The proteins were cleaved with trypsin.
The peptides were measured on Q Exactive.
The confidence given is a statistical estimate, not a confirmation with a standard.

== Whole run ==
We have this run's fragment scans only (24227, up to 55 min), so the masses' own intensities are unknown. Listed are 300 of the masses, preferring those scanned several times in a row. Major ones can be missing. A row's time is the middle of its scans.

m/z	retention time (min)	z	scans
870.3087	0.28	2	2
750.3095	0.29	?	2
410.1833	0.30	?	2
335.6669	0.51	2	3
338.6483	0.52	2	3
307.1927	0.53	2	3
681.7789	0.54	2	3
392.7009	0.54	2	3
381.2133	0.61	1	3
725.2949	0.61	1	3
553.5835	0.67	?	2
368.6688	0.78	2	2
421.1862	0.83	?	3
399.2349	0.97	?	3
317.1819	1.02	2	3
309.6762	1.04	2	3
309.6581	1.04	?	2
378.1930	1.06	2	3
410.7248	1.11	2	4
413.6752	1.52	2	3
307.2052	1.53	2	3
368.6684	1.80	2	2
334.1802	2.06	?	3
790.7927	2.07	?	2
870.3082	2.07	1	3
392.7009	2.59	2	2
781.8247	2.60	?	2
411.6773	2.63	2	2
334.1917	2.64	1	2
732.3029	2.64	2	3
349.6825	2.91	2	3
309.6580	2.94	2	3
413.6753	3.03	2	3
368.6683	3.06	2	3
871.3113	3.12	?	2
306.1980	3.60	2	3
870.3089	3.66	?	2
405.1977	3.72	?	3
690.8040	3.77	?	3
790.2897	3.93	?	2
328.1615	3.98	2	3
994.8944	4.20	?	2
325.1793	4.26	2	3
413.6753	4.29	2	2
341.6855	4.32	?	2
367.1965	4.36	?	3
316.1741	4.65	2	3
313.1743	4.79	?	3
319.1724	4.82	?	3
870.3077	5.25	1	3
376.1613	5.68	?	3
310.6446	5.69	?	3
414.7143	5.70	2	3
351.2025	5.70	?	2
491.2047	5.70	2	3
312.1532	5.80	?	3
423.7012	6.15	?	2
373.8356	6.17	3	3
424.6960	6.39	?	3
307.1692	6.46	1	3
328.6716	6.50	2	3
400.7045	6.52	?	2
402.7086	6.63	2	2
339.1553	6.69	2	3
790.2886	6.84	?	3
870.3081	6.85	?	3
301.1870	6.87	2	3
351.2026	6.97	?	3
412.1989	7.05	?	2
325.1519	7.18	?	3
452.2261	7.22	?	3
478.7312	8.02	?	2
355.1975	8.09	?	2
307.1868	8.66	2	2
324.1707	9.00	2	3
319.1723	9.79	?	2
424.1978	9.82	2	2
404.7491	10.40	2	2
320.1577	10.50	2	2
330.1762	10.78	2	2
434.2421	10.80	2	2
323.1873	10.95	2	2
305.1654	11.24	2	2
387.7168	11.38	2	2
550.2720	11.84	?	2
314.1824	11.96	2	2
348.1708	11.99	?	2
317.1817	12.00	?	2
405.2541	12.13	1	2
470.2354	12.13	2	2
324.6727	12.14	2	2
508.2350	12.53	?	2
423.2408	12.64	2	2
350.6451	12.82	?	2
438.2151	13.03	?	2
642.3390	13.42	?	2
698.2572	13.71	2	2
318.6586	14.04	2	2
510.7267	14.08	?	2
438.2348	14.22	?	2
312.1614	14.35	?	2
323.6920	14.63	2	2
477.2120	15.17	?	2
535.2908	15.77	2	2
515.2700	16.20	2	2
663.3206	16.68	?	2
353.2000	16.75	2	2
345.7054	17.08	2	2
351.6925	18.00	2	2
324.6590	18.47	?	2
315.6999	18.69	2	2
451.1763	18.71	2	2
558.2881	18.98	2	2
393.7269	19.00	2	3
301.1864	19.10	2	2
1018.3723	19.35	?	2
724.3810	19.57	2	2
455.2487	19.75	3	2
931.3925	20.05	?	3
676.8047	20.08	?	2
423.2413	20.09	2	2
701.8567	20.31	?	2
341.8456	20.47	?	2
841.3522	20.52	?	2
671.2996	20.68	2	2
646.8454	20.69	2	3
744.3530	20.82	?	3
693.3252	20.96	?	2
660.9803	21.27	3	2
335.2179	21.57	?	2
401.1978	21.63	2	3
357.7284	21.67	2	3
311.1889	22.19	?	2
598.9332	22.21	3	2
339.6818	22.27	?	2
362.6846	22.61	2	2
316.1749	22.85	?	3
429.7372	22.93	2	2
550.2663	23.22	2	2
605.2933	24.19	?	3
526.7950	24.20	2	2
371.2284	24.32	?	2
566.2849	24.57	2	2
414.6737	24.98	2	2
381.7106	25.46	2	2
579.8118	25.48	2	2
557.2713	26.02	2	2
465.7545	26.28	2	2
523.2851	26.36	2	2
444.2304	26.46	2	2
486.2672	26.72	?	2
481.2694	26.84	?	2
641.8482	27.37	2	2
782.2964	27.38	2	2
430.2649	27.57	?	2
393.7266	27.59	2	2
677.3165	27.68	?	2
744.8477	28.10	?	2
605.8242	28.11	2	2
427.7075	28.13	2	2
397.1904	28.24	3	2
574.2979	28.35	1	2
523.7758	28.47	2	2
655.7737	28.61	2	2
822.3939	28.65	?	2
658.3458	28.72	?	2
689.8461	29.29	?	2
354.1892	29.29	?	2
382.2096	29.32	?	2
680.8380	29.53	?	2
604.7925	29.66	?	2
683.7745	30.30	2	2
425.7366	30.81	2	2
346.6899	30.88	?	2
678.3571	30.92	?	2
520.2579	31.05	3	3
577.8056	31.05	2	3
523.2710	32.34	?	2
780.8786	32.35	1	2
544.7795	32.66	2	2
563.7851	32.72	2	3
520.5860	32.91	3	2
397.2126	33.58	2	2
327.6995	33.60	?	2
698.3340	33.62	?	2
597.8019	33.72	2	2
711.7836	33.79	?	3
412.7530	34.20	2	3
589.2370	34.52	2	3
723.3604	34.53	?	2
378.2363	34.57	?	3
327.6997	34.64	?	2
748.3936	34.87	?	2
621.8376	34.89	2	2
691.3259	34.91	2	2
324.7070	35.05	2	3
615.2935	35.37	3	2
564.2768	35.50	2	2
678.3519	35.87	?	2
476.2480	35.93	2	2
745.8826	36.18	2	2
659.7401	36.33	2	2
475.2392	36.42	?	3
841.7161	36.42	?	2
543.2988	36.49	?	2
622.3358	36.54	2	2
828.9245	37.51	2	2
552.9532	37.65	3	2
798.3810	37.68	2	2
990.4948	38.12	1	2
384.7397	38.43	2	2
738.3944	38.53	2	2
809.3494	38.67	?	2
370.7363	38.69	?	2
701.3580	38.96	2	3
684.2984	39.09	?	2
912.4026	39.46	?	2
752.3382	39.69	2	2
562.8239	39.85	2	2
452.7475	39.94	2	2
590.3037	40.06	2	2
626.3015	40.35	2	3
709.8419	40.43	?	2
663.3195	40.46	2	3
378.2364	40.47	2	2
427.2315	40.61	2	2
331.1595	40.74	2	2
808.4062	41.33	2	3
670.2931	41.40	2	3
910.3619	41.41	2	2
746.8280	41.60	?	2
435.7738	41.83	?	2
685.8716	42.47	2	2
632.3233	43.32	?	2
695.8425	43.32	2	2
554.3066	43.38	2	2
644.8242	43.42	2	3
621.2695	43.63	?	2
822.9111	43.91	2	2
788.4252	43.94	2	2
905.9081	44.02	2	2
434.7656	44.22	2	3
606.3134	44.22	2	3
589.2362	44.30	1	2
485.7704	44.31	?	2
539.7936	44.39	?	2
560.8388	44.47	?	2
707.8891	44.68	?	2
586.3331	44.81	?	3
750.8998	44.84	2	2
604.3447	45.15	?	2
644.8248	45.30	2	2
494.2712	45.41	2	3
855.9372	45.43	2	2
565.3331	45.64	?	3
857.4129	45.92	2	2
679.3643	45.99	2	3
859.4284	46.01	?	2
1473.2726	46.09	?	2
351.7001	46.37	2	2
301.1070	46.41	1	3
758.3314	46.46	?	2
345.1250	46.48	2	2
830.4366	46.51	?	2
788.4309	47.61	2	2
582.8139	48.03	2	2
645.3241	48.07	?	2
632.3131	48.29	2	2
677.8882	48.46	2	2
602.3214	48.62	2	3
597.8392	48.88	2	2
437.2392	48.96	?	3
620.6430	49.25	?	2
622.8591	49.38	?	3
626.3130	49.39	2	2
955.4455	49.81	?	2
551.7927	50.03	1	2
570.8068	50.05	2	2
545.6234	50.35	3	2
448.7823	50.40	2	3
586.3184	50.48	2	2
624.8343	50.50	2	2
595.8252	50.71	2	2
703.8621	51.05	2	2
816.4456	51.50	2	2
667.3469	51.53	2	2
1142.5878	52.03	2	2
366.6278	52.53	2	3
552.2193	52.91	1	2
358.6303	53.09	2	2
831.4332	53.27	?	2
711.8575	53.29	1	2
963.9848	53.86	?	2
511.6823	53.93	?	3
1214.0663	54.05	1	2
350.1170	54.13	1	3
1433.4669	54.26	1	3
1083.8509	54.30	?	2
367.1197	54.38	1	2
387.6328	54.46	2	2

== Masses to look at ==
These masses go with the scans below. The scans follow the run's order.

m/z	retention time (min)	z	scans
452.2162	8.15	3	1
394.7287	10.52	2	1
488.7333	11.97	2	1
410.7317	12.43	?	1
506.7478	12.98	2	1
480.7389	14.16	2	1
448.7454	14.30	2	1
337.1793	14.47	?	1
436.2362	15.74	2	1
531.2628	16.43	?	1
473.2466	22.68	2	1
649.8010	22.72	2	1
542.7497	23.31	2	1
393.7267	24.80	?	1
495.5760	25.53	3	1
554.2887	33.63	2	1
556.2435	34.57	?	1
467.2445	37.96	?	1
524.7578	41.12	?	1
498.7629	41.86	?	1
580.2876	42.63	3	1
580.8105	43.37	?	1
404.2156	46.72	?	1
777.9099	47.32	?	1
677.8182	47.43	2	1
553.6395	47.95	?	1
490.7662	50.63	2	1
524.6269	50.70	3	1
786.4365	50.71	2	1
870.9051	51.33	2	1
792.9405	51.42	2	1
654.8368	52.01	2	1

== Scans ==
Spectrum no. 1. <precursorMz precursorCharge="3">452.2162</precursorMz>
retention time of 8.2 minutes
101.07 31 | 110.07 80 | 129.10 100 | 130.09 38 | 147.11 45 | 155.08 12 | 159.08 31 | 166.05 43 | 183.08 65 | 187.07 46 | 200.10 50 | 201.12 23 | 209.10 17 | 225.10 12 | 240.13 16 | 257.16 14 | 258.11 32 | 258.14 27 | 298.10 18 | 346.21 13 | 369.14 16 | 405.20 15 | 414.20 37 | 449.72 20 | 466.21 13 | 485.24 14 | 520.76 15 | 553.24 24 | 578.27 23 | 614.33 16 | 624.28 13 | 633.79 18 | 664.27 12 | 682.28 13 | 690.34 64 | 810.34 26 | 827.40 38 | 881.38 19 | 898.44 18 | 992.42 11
Proposed peptide: AQDAAAHSEQAQK
Match probability: 99%
Alternative assignments: none close
Fragment ions: 147.11: y1+ +K | 346.21: y3+ +AQ | 690.34: y6+ +SEQ | 827.40: y7+ +H | 414.20: y7++ | 898.44: y8+ +A | 449.72: y8++ | 485.24: y9++ +A | 520.76: y10++ +A | 578.27: y11++ +D | 200.10: b2+ +AQ | 881.38: b9+ | 129.10: y1-H2O+ | 130.09: y1-NH3+ | 257.16: y2-H2O+ | 258.14: y2-NH3+ | 405.20: y7-H2O++ | 633.79: y12-NH3++ | 183.08: b2-NH3+ | 298.10: b3-NH3+ | 369.14: b4-NH3+ | 159.08: internal DA-CO | 187.07: internal DA | 209.10: internal AH | 225.10: internal HS | 258.11: internal EQ | 101.07: immonium Q | 110.07: immonium H

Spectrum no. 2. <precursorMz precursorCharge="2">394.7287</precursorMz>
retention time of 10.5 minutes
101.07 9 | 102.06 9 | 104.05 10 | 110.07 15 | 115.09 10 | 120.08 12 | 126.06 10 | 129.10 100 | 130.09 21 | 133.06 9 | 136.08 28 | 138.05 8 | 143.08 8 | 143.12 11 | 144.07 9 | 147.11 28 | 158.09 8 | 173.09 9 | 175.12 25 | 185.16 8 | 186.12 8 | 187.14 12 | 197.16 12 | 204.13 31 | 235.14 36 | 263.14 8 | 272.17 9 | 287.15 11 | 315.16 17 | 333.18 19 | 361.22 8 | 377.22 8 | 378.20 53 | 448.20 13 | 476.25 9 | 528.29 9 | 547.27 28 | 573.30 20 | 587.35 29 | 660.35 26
Proposed peptide: KLVDEGK
Match probability: 99%
Alternative assignments: none close
Fragment ions: 147.11: y1+ +K | 204.13: y2+ +G | 333.18: y3+ +E | 448.20: y4+ +D | 547.27: y5+ +V | 660.35: y6+ +L | 129.10: y1-H2O+ | 130.09: y1-NH3+ | 186.12: y2-H2O+ | 315.16: y3-H2O+ | 102.06: immonium E

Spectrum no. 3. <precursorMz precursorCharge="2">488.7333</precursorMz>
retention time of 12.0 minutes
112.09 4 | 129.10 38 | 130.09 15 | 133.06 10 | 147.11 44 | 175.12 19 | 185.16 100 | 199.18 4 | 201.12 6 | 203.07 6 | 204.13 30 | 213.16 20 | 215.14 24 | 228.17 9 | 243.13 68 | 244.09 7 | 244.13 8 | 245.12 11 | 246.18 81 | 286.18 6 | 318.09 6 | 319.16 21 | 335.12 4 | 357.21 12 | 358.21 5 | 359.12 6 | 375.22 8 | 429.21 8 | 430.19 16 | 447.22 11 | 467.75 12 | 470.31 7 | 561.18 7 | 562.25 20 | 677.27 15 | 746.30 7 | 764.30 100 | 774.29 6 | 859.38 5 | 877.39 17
Proposed peptide: VLSDDQDGK
Match probability: 99%
Alternative assignments: none close
Fragment ions: 147.11: y1+ +K | 204.13: y2+ +G | 319.16: y3+ +D | 447.22: y4+ +Q | 562.25: y5+ +D | 677.27: y6+ +D | 764.30: y7+ +S | 877.39: y8+ +L | 213.16: b2+ +VL | 129.10: y1-H2O+ | 130.09: y1-NH3+ | 429.21: y4-H2O+ | 430.19: y4-NH3+ | 746.30: y7-H2O+ | 859.38: y8-H2O+ | 185.16: a2+ | 201.12: internal LS | 203.07: internal SD | 244.09: internal DQ | 318.09: internal SDD | 359.12: internal DDQ

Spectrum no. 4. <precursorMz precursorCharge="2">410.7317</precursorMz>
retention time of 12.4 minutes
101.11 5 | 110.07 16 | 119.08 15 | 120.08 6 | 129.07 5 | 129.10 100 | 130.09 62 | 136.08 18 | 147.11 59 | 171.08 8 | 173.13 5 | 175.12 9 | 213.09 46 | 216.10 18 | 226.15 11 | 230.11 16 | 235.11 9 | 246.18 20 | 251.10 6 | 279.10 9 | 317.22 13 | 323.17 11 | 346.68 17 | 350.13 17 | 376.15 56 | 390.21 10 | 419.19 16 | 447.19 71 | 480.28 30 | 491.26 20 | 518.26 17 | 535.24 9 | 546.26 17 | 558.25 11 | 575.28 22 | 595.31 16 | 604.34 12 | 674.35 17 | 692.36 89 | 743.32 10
Proposed peptide: KPDYAVK
Match probability: 99%
Alternative assignments: none close
Fragment ions: 147.11: y1+ +K | 246.18: y2+ +V | 317.22: y3+ +A | 480.28: y4+ +Y | 595.31: y5+ +D | 692.36: y6+ +P | 346.68: y6++ | 226.15: b2+ +KP | 575.28: b5+ +DYA | 674.35: b6+ +V | 129.10: y1-H2O+ | 130.09: y1-NH3+ | 323.17: b3-H2O+ | 558.25: b5-NH3+ | 101.11: a1+ | 213.09: internal PD | 235.11: internal YA | 251.10: internal DY-CO | 279.10: internal DY | 350.13: internal DYA | 376.15: internal PDY | 447.19: internal PDYA | 546.26: internal PDYAV | 136.08: immonium Y

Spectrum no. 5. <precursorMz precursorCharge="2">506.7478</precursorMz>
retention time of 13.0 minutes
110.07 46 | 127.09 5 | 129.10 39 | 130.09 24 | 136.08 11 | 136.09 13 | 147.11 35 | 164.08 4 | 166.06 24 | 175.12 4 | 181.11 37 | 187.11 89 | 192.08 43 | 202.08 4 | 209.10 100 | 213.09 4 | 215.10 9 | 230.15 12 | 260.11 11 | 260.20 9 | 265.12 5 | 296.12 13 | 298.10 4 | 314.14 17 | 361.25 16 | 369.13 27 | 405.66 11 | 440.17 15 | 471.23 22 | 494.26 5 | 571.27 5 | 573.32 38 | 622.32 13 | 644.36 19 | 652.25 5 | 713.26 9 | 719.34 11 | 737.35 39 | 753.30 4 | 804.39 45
Proposed peptide: AHC(cam)APDTLK
Match probability: 99%
Alternative assignments: none close
Fragment ions: 147.11: y1+ +K | 260.20: y2+ +L | 361.25: y3+ +T | 573.32: y5+ +PD | 644.36: y6+ +A | 804.39: y7+ +C(cam) | 471.23: y8++ +H | 209.10: b2+ +AH | 369.13: b3+ +C(cam) | 440.17: b4+ +A | 652.25: b6+ +PD | 753.30: b7+ +T | 129.10: y1-H2O+ | 130.09: y1-NH3+ | 260.11: b5-H2O++ | 181.11: a2+ | 213.09: internal PD | 296.12: internal PDT-H2O | 298.10: internal HC(cam) | 314.14: internal PDT | 110.07: immonium H

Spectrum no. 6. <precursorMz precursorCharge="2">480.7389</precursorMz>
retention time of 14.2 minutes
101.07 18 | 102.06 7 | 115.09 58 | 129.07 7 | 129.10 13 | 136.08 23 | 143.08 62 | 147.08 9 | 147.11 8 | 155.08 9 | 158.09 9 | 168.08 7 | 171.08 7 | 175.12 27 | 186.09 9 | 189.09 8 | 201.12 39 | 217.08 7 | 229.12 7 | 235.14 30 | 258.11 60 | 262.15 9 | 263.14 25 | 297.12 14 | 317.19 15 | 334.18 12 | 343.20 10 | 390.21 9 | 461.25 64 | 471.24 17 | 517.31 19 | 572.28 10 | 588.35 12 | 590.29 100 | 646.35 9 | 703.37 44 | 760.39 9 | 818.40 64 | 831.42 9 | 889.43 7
Proposed peptide: AADIEAQSR
Match probability: 99%
Alternative assignments: none close
Fragment ions: 175.12: y1+ +R | 262.15: y2+ +S | 390.21: y3+ +Q | 461.25: y4+ +A | 590.29: y5+ +E | 703.37: y6+ +I | 818.40: y7+ +D | 889.43: y8+ +A | 143.08: b2+ +AA | 258.11: b3+ +D | 158.09: y1-NH3+ | 572.28: y5-H2O+ | 115.09: a2+ | 201.12: internal DI-CO | 229.12: internal DI | 101.07: immonium Q | 102.06: immonium E

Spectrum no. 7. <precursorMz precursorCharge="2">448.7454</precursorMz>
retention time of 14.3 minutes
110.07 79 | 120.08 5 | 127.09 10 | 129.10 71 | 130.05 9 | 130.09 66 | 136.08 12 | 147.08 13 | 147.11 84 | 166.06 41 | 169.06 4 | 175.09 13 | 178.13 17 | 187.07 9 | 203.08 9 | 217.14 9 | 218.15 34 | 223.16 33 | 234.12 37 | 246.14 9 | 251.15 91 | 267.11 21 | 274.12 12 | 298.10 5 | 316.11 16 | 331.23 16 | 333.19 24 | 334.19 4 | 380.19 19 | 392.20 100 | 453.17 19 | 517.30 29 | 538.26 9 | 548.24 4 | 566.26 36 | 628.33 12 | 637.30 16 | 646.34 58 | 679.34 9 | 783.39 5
Proposed peptide: LHEGELAK
Match probability: 99%
Alternative assignments: none close
Fragment ions: 147.11: y1+ +K | 218.15: y2+ +A | 331.23: y3+ +L | 517.30: y5+ +GE | 646.34: y6+ +E | 783.39: y7+ +H | 392.20: y7++ | 251.15: b2+ +LH | 380.19: b3+ +E | 566.26: b5+ +GE | 679.34: b6+ +L | 129.10: y1-H2O+ | 130.09: y1-NH3+ | 628.33: y6-H2O+ | 548.24: b5-H2O+ | 223.16: a2+ | 538.26: a5+ | 169.06: internal EG-H2O | 187.07: internal EG | 267.11: internal HE | 298.10: internal EGE-H2O | 316.11: internal EGE | 453.17: internal HEGE | 110.07: immonium H

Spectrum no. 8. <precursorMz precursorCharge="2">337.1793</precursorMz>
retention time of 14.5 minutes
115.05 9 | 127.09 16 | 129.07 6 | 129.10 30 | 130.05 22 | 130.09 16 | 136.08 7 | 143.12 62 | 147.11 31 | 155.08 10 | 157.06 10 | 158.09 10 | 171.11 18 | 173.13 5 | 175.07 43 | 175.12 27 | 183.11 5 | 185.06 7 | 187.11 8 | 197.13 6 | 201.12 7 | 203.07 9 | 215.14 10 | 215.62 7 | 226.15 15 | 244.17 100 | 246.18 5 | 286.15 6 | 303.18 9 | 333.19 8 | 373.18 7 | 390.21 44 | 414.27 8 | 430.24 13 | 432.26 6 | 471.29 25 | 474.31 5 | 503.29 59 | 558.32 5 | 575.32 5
Proposed peptide: DSGGIPK
Match probability: 90%
Alternative assignments: none close
Fragment ions: 147.11: y1+ +K | 244.17: y2+ +P | 414.27: y4+ +GI | 471.29: y5+ +G | 558.32: y6+ +S | 203.07: b2+ +DS | 129.10: y1-H2O+ | 130.09: y1-NH3+ | 226.15: y2-H2O+ | 185.06: b2-H2O+ | 175.07: a2+

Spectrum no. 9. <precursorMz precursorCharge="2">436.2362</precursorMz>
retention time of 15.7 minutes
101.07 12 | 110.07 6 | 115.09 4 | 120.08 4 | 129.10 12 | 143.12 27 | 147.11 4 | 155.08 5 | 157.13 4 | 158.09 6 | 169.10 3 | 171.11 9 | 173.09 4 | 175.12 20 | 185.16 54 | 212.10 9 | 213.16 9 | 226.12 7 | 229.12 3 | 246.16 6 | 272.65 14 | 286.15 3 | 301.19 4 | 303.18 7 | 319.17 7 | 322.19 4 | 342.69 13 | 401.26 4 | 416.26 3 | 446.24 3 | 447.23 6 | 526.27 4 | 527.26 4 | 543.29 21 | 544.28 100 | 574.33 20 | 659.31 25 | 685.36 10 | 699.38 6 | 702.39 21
Proposed peptide: VIDPQSGR
Match probability: 99%
Alternative assignments: none close
Fragment ions: 175.12: y1+ +R | 319.17: y3+ +SG | 447.23: y4+ +Q | 544.28: y5+ +P | 272.65: y5++ | 659.31: y6+ +D | 213.16: b2+ +VI | 158.09: y1-NH3+ | 526.27: y5-H2O+ | 527.26: y5-NH3+ | 185.16: a2+ | 226.12: internal PQ | 229.12: internal ID | 101.07: immonium Q

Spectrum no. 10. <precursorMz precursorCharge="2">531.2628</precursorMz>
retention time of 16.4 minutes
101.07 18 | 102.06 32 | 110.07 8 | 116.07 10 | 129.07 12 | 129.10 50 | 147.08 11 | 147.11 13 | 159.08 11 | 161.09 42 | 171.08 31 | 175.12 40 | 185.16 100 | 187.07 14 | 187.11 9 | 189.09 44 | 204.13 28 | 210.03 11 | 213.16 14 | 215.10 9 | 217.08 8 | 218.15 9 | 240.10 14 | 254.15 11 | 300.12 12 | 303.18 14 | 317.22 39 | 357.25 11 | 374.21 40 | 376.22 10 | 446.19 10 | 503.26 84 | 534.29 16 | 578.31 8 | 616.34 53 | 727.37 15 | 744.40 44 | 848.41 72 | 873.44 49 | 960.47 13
Proposed peptide: TSEQIEAGAR
Match probability: 99%
Alternative assignments: none close
Fragment ions: 175.12: y1+ +R | 303.18: y3+ +GA | 374.21: y4+ +A | 503.26: y5+ +E | 616.34: y6+ +I | 744.40: y7+ +Q | 873.44: y8+ +E | 960.47: y9+ +S | 189.09: b2+ +TS | 446.19: b4+ +EQ | 727.37: y7-NH3+ | 171.08: b2-H2O+ | 300.12: b3-H2O+ | 161.09: a2+ | 129.07: internal AG | 217.08: internal SE | 101.07: immonium Q | 102.06: immonium E

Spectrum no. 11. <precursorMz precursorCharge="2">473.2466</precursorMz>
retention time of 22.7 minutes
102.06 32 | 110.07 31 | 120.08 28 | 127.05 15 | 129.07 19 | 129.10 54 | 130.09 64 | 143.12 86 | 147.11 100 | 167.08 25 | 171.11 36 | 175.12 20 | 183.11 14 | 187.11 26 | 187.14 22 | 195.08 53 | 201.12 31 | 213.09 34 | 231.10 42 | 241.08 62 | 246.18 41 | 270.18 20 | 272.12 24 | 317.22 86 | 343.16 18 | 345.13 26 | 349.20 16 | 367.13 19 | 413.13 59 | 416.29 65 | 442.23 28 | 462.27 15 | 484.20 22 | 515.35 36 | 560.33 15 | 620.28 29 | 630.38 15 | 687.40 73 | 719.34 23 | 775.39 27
Proposed peptide: EEGDVVAVK
Match probability: 99%
Alternative assignments: none close
Fragment ions: 147.11: y1+ +K | 246.18: y2+ +V | 317.22: y3+ +A | 416.29: y4+ +V | 515.35: y5+ +V | 630.38: y6+ +D | 687.40: y7+ +G | 129.10: y1-H2O+ | 130.09: y1-NH3+ | 241.08: b2-H2O+ | 413.13: b4-H2O+ | 102.06: a1+ | 231.10: a2+ | 143.12: internal VA-CO | 171.11: internal VA | 270.18: internal VVA | 272.12: internal GDV

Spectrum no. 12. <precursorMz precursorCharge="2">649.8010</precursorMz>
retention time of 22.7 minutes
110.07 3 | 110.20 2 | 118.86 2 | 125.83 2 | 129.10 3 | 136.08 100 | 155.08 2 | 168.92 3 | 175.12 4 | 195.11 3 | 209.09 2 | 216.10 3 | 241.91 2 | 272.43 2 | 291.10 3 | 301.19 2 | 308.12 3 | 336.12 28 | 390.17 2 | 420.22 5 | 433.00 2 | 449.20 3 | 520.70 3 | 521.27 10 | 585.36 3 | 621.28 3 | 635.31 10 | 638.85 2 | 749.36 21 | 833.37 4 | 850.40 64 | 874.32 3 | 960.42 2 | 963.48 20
Proposed peptide: DGYITNNTGTSR
Match probability: 99%
Alternative assignments: none close
Fragment ions: 175.12: y1+ +R | 420.22: y4+ +GTS | 521.27: y5+ +T | 635.31: y6+ +N | 749.36: y7+ +N | 850.40: y8+ +T | 963.48: y9+ +I | 336.12: b3+ +DGY | 449.20: b4+ +I | 833.37: y8-NH3+ | 308.12: a3+ | 216.10: internal TN | 136.08: immonium Y

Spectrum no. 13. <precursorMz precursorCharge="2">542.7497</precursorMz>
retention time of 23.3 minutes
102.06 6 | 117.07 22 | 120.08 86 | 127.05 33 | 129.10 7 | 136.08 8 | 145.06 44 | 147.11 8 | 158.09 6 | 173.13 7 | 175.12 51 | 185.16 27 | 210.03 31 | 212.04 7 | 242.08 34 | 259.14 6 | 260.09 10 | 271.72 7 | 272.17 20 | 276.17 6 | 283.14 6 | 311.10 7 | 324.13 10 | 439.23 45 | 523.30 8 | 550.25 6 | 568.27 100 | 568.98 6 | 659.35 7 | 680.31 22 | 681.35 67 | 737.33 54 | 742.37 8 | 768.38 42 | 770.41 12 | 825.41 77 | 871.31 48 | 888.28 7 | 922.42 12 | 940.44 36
Proposed peptide: GSDGSLEYTR
Match probability: 99%
Alternative assignments: none close
Fragment ions: 175.12: y1+ +R | 276.17: y2+ +T | 439.23: y3+ +Y | 568.27: y4+ +E | 681.35: y5+ +L | 768.38: y6+ +S | 825.41: y7+ +G | 940.44: y8+ +D | 145.06: b2+ +GS | 260.09: b3+ +D | 158.09: y1-NH3+ | 259.14: y2-NH3+ | 922.42: y8-H2O+ | 127.05: b2-H2O+ | 242.08: b3-H2O+ | 117.07: a2+ | 102.06: immonium E | 136.08: immonium Y

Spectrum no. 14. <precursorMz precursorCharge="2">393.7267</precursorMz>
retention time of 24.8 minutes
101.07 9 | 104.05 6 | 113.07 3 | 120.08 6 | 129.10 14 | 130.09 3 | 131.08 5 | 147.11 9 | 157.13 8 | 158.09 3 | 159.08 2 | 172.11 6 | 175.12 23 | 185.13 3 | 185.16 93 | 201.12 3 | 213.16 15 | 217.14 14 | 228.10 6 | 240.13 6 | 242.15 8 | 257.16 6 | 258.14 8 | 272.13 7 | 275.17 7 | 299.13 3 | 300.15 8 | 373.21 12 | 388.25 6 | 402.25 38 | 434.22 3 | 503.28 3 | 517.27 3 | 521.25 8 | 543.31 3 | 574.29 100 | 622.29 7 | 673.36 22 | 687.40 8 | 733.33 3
Proposed peptide: LVGDLNR
Match probability: 95%
Alternative assignments: none close
Fragment ions: 175.12: y1+ +R | 402.25: y3+ +LN | 517.27: y4+ +D | 574.29: y5+ +G | 673.36: y6+ +V | 213.16: b2+ +LV | 158.09: y1-NH3+ | 272.13: y2-NH3+ | 185.16: a2+

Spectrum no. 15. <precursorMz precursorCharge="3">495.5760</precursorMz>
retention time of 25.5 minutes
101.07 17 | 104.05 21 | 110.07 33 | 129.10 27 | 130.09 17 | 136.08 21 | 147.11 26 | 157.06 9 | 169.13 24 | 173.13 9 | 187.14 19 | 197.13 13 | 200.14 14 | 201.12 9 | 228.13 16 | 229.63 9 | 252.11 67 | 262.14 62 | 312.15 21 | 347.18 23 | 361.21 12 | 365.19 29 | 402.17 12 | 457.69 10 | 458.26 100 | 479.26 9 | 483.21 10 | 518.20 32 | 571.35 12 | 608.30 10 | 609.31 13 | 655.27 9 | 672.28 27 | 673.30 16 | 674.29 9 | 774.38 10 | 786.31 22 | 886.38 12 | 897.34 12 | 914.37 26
Proposed peptide: MDRDPGNQIPVDK
Match probability: 99%
Alternative assignments: none close
Fragment ions: 147.11: y1+ +K | 262.14: y2+ +D | 361.21: y3+ +V | 458.26: y4+ +P | 229.63: y4++ | 571.35: y5+ +I | 518.20: b4+ | 672.28: b6+ +PG | 786.31: b7+ +N | 914.37: b8+ +Q | 457.69: b8++ | 129.10: y1-H2O+ | 130.09: y1-NH3+ | 897.34: b8-NH3+ | 886.38: a8+ | 169.13: internal PV-CO | 197.13: internal PV | 312.15: internal PVD | 101.07: immonium Q | 104.05: immonium M

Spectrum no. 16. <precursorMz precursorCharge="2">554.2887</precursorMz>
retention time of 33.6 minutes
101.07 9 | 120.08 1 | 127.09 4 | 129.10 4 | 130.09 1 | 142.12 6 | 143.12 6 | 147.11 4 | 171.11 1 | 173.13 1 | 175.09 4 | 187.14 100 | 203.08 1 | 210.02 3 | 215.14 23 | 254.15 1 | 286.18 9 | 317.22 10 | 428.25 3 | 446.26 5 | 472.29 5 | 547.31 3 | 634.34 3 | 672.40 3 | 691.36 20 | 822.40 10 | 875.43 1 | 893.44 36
Proposed peptide: TIAMGSTEGLK
Match probability: 99%
Alternative assignments: none close
Fragment ions: 147.11: y1+ +K | 317.22: y3+ +GL | 446.26: y4+ +E | 547.31: y5+ +T | 634.34: y6+ +S | 691.36: y7+ +G | 822.40: y8+ +M | 893.44: y9+ +A | 215.14: b2+ +TI | 286.18: b3+ +A | 129.10: y1-H2O+ | 130.09: y1-NH3+ | 428.25: y4-H2O+ | 875.43: y9-H2O+ | 187.14: a2+ | 143.12: internal GL-CO | 171.11: internal GL | 175.09: internal AM-CO | 203.08: internal AM

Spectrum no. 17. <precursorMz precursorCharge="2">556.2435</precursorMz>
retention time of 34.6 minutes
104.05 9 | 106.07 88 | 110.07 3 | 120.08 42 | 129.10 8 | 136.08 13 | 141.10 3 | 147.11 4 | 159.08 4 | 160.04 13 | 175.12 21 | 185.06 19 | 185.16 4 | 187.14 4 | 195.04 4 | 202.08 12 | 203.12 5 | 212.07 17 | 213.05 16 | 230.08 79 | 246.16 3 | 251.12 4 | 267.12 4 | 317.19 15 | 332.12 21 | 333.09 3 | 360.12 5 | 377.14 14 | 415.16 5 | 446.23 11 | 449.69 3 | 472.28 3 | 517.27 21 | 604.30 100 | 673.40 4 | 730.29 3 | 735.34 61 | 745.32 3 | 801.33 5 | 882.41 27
Proposed peptide: DNFMSAEAAR
Match probability: 99%
Alternative assignments: none close
Fragment ions: 175.12: y1+ +R | 246.16: y2+ +A | 317.19: y3+ +A | 446.23: y4+ +E | 517.27: y5+ +A | 604.30: y6+ +S | 735.34: y7+ +M | 882.41: y8+ +F | 230.08: b2+ +DN | 377.14: b3+ +F | 212.07: b2-H2O+ | 213.05: b2-NH3+ | 360.12: b3-NH3+ | 202.08: a2+ | 159.08: internal SA | 104.05: immonium M | 120.08: immonium F

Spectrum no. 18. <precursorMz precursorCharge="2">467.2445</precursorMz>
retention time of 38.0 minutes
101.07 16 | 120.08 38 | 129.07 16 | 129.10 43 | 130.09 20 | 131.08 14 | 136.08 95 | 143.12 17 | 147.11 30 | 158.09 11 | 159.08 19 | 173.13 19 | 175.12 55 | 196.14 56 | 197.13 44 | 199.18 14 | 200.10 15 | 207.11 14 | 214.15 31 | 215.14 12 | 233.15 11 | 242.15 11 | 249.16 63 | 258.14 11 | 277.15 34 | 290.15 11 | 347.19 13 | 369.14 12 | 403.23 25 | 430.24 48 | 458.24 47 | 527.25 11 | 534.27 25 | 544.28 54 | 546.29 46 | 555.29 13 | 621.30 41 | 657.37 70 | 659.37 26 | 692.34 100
Proposed peptide: QIASMLDR
Match probability: 99%
Alternative assignments: none close
Fragment ions: 175.12: y1+ +R | 290.15: y2+ +D | 403.23: y3+ +L | 534.27: y4+ +M | 621.30: y5+ +S | 692.34: y6+ +A | 242.15: b2+ +QI | 158.09: y1-NH3+ | 101.07: a1+ | 214.15: a2+ | 458.24: parent-H2O++

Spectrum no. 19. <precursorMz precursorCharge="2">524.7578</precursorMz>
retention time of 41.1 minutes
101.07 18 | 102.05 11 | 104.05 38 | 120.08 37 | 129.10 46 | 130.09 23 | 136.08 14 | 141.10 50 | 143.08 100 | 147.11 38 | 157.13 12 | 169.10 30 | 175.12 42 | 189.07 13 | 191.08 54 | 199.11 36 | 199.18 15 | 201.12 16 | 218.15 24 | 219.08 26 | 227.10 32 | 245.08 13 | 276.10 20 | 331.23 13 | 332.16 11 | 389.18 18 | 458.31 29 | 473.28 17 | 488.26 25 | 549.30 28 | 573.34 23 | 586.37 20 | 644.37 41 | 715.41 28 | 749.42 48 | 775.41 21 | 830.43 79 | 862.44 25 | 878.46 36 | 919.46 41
Proposed peptide: SMDEINALR
Match probability: 99%
Alternative assignments: none close
Fragment ions: 175.12: y1+ +R | 473.28: y4+ +NAL | 586.37: y5+ +I | 715.41: y6+ +E | 830.43: y7+ +D | 219.08: b2+ +SM | 191.08: a2+ | 102.05: immonium E | 104.05: immonium M
Likely co-fragmented peptide: APESISMLAK (2+, m/z 523.78): 147.11: y1+ | 169.10: b2+ | 218.15: y2+ | 331.23: y3+ | 549.30: y5+ | 749.42: y7+ | 878.46: y8+

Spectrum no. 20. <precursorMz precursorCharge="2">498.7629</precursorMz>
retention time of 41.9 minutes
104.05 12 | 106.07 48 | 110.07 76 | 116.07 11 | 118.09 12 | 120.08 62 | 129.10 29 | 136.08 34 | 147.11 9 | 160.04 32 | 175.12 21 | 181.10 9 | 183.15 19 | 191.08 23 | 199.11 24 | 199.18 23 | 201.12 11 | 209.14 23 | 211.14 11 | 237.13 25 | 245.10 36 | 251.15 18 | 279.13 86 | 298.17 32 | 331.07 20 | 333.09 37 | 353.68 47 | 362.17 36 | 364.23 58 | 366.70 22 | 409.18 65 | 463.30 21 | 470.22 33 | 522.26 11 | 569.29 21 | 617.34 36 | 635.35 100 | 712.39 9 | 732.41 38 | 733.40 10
Proposed peptide: ILHVGDPM(ox)V
Match probability: 95%
Alternative assignments: none close
Fragment ions: 118.09: y1+ +V | 362.17: y3+ +PM(ox) | 364.23: b3+ +ILH | 463.30: b4+ +V | 635.35: b6+ +GD | 732.41: b7+ +P | 366.70: b7++ | 201.12: y2-CH4SO+ | 298.17: y3-CH4SO+ | 470.22: y5-CH4SO+ | 569.29: y6-CH4SO+ | 617.34: b6-H2O+ | 199.18: a2+ | 409.18: internal HVGD | 104.05: immonium M | 110.07: immonium H

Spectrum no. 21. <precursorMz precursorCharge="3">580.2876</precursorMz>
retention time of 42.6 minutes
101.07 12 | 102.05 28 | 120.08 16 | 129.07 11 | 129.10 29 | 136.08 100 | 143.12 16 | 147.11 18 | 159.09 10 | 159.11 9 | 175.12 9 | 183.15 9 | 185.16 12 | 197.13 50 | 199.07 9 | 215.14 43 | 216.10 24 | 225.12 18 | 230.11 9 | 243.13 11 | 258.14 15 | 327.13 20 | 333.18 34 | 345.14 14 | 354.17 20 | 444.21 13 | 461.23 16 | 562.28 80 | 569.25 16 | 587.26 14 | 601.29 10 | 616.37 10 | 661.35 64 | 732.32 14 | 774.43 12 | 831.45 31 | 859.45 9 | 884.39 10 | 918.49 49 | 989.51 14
Proposed peptide: EIESQYASGLVTQGEK
Match probability: 99%
Alternative assignments: none close
Fragment ions: 147.11: y1+ +K | 333.18: y3+ +GE | 461.23: y4+ +Q | 562.28: y5+ +T | 661.35: y6+ +V | 774.43: y7+ +L | 831.45: y8+ +G | 918.49: y9+ +S | 989.51: y10+ +A | 243.13: b2+ +EI | 587.26: b5+ +ESQ | 129.10: y1-H2O+ | 258.14: y2-H2O+ | 444.21: y4-NH3+ | 225.12: b2-H2O+ | 354.17: b3-H2O+ | 569.25: b5-H2O+ | 732.32: b6-H2O+ | 102.05: a1+ | 215.14: a2+ | 216.10: internal SQ | 230.11: internal TQ | 327.13: internal ESQ-H2O | 345.14: internal ESQ | 101.07: immonium Q | 136.08: immonium Y

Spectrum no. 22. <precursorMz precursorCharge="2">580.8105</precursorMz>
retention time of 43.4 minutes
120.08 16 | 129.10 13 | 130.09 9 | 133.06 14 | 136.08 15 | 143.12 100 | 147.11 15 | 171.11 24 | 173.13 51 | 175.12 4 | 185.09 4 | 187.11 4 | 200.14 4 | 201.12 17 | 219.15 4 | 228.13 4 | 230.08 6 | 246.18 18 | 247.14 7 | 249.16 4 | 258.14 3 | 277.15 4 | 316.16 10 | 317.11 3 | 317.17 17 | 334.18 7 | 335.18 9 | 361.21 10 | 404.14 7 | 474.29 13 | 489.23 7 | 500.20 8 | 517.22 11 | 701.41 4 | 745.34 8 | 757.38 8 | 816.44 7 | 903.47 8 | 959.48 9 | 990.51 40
Proposed peptide: AVSSDNILDVK
Match probability: 99%
Alternative assignments: none close
Fragment ions: 147.11: y1+ +K | 246.18: y2+ +V | 361.21: y3+ +D | 474.29: y4+ +L | 701.41: y6+ +NI | 816.44: y7+ +D | 903.47: y8+ +S | 990.51: y9+ +S | 171.11: b2+ +AV | 258.14: b3+ +S | 129.10: y1-H2O+ | 130.09: y1-NH3+ | 143.12: a2+ | 187.11: internal VS | 200.14: internal NI-CO | 228.13: internal NI | 230.08: internal DN | 317.11: internal SDN | 404.14: internal SSDN

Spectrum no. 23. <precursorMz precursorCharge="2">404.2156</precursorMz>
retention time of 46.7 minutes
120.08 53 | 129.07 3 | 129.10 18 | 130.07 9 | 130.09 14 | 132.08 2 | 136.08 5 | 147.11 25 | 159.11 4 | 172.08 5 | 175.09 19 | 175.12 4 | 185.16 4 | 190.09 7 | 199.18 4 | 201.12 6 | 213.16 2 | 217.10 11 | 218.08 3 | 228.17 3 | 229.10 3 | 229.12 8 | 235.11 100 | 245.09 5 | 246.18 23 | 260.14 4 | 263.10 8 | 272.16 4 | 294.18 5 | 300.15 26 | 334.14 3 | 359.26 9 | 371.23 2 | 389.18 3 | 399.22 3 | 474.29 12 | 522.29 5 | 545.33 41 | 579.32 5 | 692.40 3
Proposed peptide: DFADIVK
Match probability: 99%
Alternative assignments: none close
Fragment ions: 147.11: y1+ +K | 246.18: y2+ +V | 359.26: y3+ +I | 474.29: y4+ +D | 545.33: y5+ +A | 692.40: y6+ +F | 263.10: b2+ +DF | 334.14: b3+ +A | 129.10: y1-H2O+ | 130.09: y1-NH3+ | 228.17: y2-H2O+ | 245.09: b2-H2O+ | 235.11: a2+ | 185.16: internal IV-CO | 201.12: internal DI-CO | 213.16: internal IV | 229.12: internal DI | 300.15: internal ADI | 399.22: internal ADIV | 120.08: immonium F

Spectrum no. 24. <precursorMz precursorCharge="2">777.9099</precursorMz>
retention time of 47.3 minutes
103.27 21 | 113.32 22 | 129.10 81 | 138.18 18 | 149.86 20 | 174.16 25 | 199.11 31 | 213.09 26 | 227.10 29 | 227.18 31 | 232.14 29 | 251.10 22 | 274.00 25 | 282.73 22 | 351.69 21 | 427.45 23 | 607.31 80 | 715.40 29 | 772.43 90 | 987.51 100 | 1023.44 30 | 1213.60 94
Proposed peptide: LLDPESQGGDVVIGR
Match probability: 90%
Alternative assignments: none close
Fragment ions: 232.14: y2+ +GR | 715.40: y7+ | 772.43: y8+ +G | 987.51: y10+ +SQ | 1213.60: y12+ +PE | 607.31: y12++ | 227.18: b2+ +LL | 199.11: internal PE-CO | 213.09: internal DP | 227.10: internal PE

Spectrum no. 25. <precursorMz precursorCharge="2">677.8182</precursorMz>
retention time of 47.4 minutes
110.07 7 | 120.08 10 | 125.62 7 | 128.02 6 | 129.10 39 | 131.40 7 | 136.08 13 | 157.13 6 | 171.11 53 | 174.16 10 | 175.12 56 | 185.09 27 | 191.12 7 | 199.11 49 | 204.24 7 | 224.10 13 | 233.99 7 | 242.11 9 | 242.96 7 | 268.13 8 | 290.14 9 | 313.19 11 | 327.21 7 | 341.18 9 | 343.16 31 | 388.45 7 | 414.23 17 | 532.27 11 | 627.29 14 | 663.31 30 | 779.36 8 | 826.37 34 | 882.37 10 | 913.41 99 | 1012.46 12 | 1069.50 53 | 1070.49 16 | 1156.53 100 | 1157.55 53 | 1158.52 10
Proposed peptide: TPSGVSYMLEDR
Match probability: 99%
Alternative assignments: none close
Fragment ions: 175.12: y1+ +R | 290.14: y2+ +D | 532.27: y4+ +LE | 663.31: y5+ +M | 826.37: y6+ +Y | 913.41: y7+ +S | 1069.50: y9+ +GV | 1156.53: y10+ +S | 627.29: y11++ +P | 199.11: b2+ +TP | 343.16: b4+ +SG | 268.13: b3-H2O+ | 171.11: a2+ | 185.09: internal PS | 224.10: internal PSG-H2O | 242.11: internal PSG | 341.18: internal PSGV | 136.08: immonium Y

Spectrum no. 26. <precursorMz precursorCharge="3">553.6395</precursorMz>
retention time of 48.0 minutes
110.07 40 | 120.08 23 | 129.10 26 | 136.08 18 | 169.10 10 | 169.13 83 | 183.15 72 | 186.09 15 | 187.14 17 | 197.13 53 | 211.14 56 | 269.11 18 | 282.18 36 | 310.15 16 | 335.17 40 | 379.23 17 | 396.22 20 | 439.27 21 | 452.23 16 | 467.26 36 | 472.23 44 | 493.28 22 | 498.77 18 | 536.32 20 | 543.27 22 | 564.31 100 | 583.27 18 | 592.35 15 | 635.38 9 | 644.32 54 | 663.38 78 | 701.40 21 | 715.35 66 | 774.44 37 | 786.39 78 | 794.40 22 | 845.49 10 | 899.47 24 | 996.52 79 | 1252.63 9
Proposed peptide: VPPLANAPLAATAHMGK
Match probability: 99%
Alternative assignments: none close
Fragment ions: 335.17: y3+ +MGK | 472.23: y4+ +H | 543.27: y5+ +A | 644.32: y6+ +T | 715.35: y7+ +A | 786.39: y8+ +A | 899.47: y9+ +L | 996.52: y10+ +P | 498.77: y10++ | 197.13: b2+ +VP | 592.35: b6+ | 663.38: b7+ +A | 129.10: y1-H2O+ | 169.13: a2+ | 635.38: a7+ | 169.10: internal AP | 183.15: internal PL-CO | 186.09: internal AN | 211.14: internal PL | 269.11: internal HM | 282.18: internal PLA | 310.15: internal TAH | 379.23: internal PPLA | 396.22: internal PLAN | 467.26: internal PLANA | 493.28: internal PPLAN | 564.31: internal PPLANA | 110.07: immonium H

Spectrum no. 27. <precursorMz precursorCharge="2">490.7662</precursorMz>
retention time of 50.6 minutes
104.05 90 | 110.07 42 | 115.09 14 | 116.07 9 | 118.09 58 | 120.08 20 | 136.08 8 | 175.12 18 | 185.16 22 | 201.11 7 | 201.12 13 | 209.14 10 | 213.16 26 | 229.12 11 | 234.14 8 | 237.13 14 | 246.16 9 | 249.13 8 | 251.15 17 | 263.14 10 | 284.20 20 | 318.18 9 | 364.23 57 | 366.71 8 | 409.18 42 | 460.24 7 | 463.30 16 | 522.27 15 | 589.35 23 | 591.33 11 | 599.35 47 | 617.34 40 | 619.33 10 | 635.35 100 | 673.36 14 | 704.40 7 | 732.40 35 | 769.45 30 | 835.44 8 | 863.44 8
Compared with scan 20, this peptide measures about 15.99 Da lighter. Recurring here: that scan's b3+, b4+, b6+, b7+, b7++ and y1+.
Proposed peptide: ILHVGDPMV
Match probability: 98%
Alternative assignments: none close
Fragment ions: 118.09: y1+ +V | 249.13: y2+ +M | 364.23: b3+ +ILH | 463.30: b4+ +V | 635.35: b6+ +GD | 318.18: b6++ | 732.40: b7+ +P | 366.71: b7++ | 863.44: b8+ +M | 617.34: b6-H2O+ | 835.44: a8+ | 209.14: internal HV-CO | 237.13: internal HV | 251.15: internal LH | 409.18: internal HVGD | 104.05: immonium M | 110.07: immonium H

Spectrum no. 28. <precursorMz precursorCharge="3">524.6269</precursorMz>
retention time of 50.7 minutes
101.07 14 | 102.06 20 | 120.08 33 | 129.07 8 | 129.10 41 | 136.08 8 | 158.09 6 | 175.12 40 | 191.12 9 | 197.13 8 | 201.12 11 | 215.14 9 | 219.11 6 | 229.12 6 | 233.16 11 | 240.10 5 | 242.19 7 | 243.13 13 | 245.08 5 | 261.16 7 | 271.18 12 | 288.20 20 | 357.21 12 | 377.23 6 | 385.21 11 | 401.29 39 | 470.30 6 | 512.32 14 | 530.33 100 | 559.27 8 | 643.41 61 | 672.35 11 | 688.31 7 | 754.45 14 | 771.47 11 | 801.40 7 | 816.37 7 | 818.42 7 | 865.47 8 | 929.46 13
Proposed peptide: IKDLSDEQIELLR
Match probability: 98%
Alternative assignments: none close
Fragment ions: 175.12: y1+ +R | 288.20: y2+ +L | 401.29: y3+ +L | 530.33: y4+ +E | 643.41: y5+ +I | 771.47: y6+ +Q | 242.19: b2+ +IK | 357.21: b3+ +D | 470.30: b4+ +L | 672.35: b6+ +SD | 801.40: b7+ +E | 929.46: b8+ +Q | 158.09: y1-NH3+ | 271.18: y2-NH3+ | 512.32: y4-H2O+ | 754.45: y6-NH3+ | 377.23: y6-H2O++ | 201.12: internal LS | 215.14: internal IE-CO | 229.12: internal DL | 243.13: internal IE | 245.08: internal DE | 101.07: immonium Q | 102.06: immonium E

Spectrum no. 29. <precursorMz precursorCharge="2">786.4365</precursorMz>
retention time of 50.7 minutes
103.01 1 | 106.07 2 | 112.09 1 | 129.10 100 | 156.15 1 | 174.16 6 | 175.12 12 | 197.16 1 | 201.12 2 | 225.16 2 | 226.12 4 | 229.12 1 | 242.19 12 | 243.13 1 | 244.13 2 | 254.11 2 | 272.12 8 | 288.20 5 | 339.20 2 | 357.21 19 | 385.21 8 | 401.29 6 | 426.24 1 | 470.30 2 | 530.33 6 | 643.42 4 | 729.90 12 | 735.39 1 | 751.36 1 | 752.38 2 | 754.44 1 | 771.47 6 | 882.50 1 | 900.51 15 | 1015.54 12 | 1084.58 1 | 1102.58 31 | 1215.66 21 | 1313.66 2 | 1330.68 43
Same neutral mass as scan 28, in a different charge state and at about the same time. Shared peaks include scan 28's b3+, b4+, y1+, y2+, y3+, y4+, y5+ and y6+.
Proposed peptide: IKDLSDEQIELLR
Match probability: 99%
Alternative assignments: none close
Fragment ions: 175.12: y1+ +R | 288.20: y2+ +L | 401.29: y3+ +L | 530.33: y4+ +E | 643.42: y5+ +I | 771.47: y6+ +Q | 900.51: y7+ +E | 1015.54: y8+ +D | 1102.58: y9+ +S | 1215.66: y10+ +L | 1330.68: y11+ +D | 729.90: y12++ +K | 242.19: b2+ +IK | 357.21: b3+ +D | 470.30: b4+ +L | 882.50: y7-H2O+ | 1313.66: y11-NH3+ | 225.16: b2-NH3+ | 339.20: b3-H2O+ | 201.12: internal LS | 229.12: internal DL | 243.13: internal IE | 244.13: internal KD | 112.09: immonium R-NH3

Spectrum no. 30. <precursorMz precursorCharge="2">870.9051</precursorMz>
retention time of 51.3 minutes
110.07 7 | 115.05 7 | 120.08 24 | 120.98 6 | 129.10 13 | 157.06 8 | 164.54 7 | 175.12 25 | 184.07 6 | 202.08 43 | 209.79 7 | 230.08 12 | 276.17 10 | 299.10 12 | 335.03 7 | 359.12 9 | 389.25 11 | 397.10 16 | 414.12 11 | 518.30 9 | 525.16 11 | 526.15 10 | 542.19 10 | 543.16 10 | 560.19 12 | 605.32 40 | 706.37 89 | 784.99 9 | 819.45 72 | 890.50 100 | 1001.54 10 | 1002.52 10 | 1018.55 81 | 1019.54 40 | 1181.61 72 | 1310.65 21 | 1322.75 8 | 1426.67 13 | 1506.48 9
Proposed peptide: SNNDEYQALTSELTR
Match probability: 99%
Alternative assignments: none close
Fragment ions: 175.12: y1+ +R | 276.17: y2+ +T | 389.25: y3+ +L | 518.30: y4+ +E | 605.32: y5+ +S | 706.37: y6+ +T | 819.45: y7+ +L | 890.50: y8+ +A | 1018.55: y9+ +Q | 1181.61: y10+ +Y | 1310.65: y11+ +E | 202.08: b2+ +SN | 560.19: b5+ +NDE | 1001.54: y9-NH3+ | 184.07: b2-H2O+ | 299.10: b3-NH3+ | 414.12: b4-NH3+ | 542.19: b5-H2O+ | 543.16: b5-NH3+ | 230.08: internal ND | 359.12: internal NDE

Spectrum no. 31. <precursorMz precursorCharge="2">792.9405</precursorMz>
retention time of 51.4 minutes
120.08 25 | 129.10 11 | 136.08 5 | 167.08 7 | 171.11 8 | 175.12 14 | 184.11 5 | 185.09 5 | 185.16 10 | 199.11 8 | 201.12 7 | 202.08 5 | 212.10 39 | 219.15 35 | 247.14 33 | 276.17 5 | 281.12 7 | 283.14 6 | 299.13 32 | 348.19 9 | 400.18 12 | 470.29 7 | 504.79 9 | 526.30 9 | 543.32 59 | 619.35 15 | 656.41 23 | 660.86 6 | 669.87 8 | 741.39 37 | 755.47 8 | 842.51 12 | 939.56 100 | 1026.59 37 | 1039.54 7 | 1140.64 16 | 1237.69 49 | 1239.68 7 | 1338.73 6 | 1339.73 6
Proposed peptide: FVTPNSPSVLPGITR
Match probability: 99%
Alternative assignments: none close
Fragment ions: 175.12: y1+ +R | 276.17: y2+ +T | 543.32: y5+ +PGI | 656.41: y6+ +L | 755.47: y7+ +V | 842.51: y8+ +S | 939.56: y9+ +P | 470.29: y9++ | 1026.59: y10+ +S | 1140.64: y11+ +N | 1237.69: y12+ +P | 619.35: y12++ | 1338.73: y13+ +T | 669.87: y13++ | 247.14: b2+ +FV | 348.19: b3+ +T | 526.30: y5-NH3+ | 504.79: y10-H2O++ | 660.86: y13-H2O++ | 219.15: a2+ | 167.08: internal SP-H2O | 171.11: internal GI | 184.11: internal PN-CO | 185.09: internal SP | 199.11: internal TP | 201.12: internal VT | 202.08: internal NS | 212.10: internal PN | 281.12: internal PNS-H2O | 299.13: internal PNS | 400.18: internal TPNS | 120.08: immonium F | 1339.73: y13+ iso1

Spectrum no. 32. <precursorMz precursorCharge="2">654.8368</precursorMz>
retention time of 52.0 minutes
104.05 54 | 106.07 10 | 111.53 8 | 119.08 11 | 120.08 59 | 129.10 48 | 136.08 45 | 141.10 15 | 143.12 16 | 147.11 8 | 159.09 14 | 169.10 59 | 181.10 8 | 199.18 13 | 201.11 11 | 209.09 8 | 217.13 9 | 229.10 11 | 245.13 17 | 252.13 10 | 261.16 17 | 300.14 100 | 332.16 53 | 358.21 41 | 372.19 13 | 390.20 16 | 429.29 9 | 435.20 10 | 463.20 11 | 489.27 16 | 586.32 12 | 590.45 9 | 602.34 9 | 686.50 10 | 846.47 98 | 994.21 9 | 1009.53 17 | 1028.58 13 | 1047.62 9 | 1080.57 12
Proposed peptide: MPAYPFLVENK
Match probability: 99%
Alternative assignments: none close
Fragment ions: 147.11: y1+ +K | 261.16: y2+ +N | 390.20: y3+ +E | 489.27: y4+ +V | 602.34: y5+ +L | 846.47: y7+ +PF | 1009.53: y8+ +Y | 1080.57: y9+ +A | 229.10: b2+ +MP | 300.14: b3+ +A | 463.20: b4+ +Y | 129.10: y1-H2O+ | 372.19: y3-H2O+ | 201.11: a2+ | 435.20: a4+ | 141.10: internal PA-CO | 169.10: internal PA | 217.13: internal PF-CO | 245.13: internal PF | 332.16: internal PAY | 358.21: internal PFL | 586.32: internal PFLVE | 104.05: immonium M | 120.08: immonium F | 136.08: immonium Y

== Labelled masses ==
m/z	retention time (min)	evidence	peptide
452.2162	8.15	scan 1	AQDAAAHSEQAQK
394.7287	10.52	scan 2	KLVDEGK
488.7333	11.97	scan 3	VLSDDQDGK
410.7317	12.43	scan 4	KPDYAVK
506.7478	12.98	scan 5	AHC(cam)APDTLK
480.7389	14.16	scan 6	AADIEAQSR
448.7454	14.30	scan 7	LHEGELAK
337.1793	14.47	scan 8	DSGGIPK
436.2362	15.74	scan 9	VIDPQSGR
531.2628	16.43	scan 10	TSEQIEAGAR
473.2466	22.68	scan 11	EEGDVVAVK
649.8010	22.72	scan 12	DGYITNNTGTSR
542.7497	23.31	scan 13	GSDGSLEYTR
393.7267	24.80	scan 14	LVGDLNR
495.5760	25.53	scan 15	MDRDPGNQIPVDK
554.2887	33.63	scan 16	TIAMGSTEGLK
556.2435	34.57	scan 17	DNFMSAEAAR
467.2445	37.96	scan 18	QIASMLDR
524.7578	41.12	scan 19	SMDEINALR
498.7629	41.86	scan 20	ILHVGDPM(ox)V
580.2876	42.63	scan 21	EIESQYASGLVTQGEK
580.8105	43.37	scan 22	AVSSDNILDVK
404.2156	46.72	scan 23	DFADIVK
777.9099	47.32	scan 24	LLDPESQGGDVVIGR
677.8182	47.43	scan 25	TPSGVSYMLEDR
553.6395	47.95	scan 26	VPPLANAPLAATAHMGK
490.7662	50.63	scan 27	ILHVGDPMV
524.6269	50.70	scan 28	IKDLSDEQIELLR
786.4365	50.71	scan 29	IKDLSDEQIELLR
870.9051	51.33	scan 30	SNNDEYQALTSELTR
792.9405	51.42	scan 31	FVTPNSPSVLPGITR
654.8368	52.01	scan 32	MPAYPFLVENK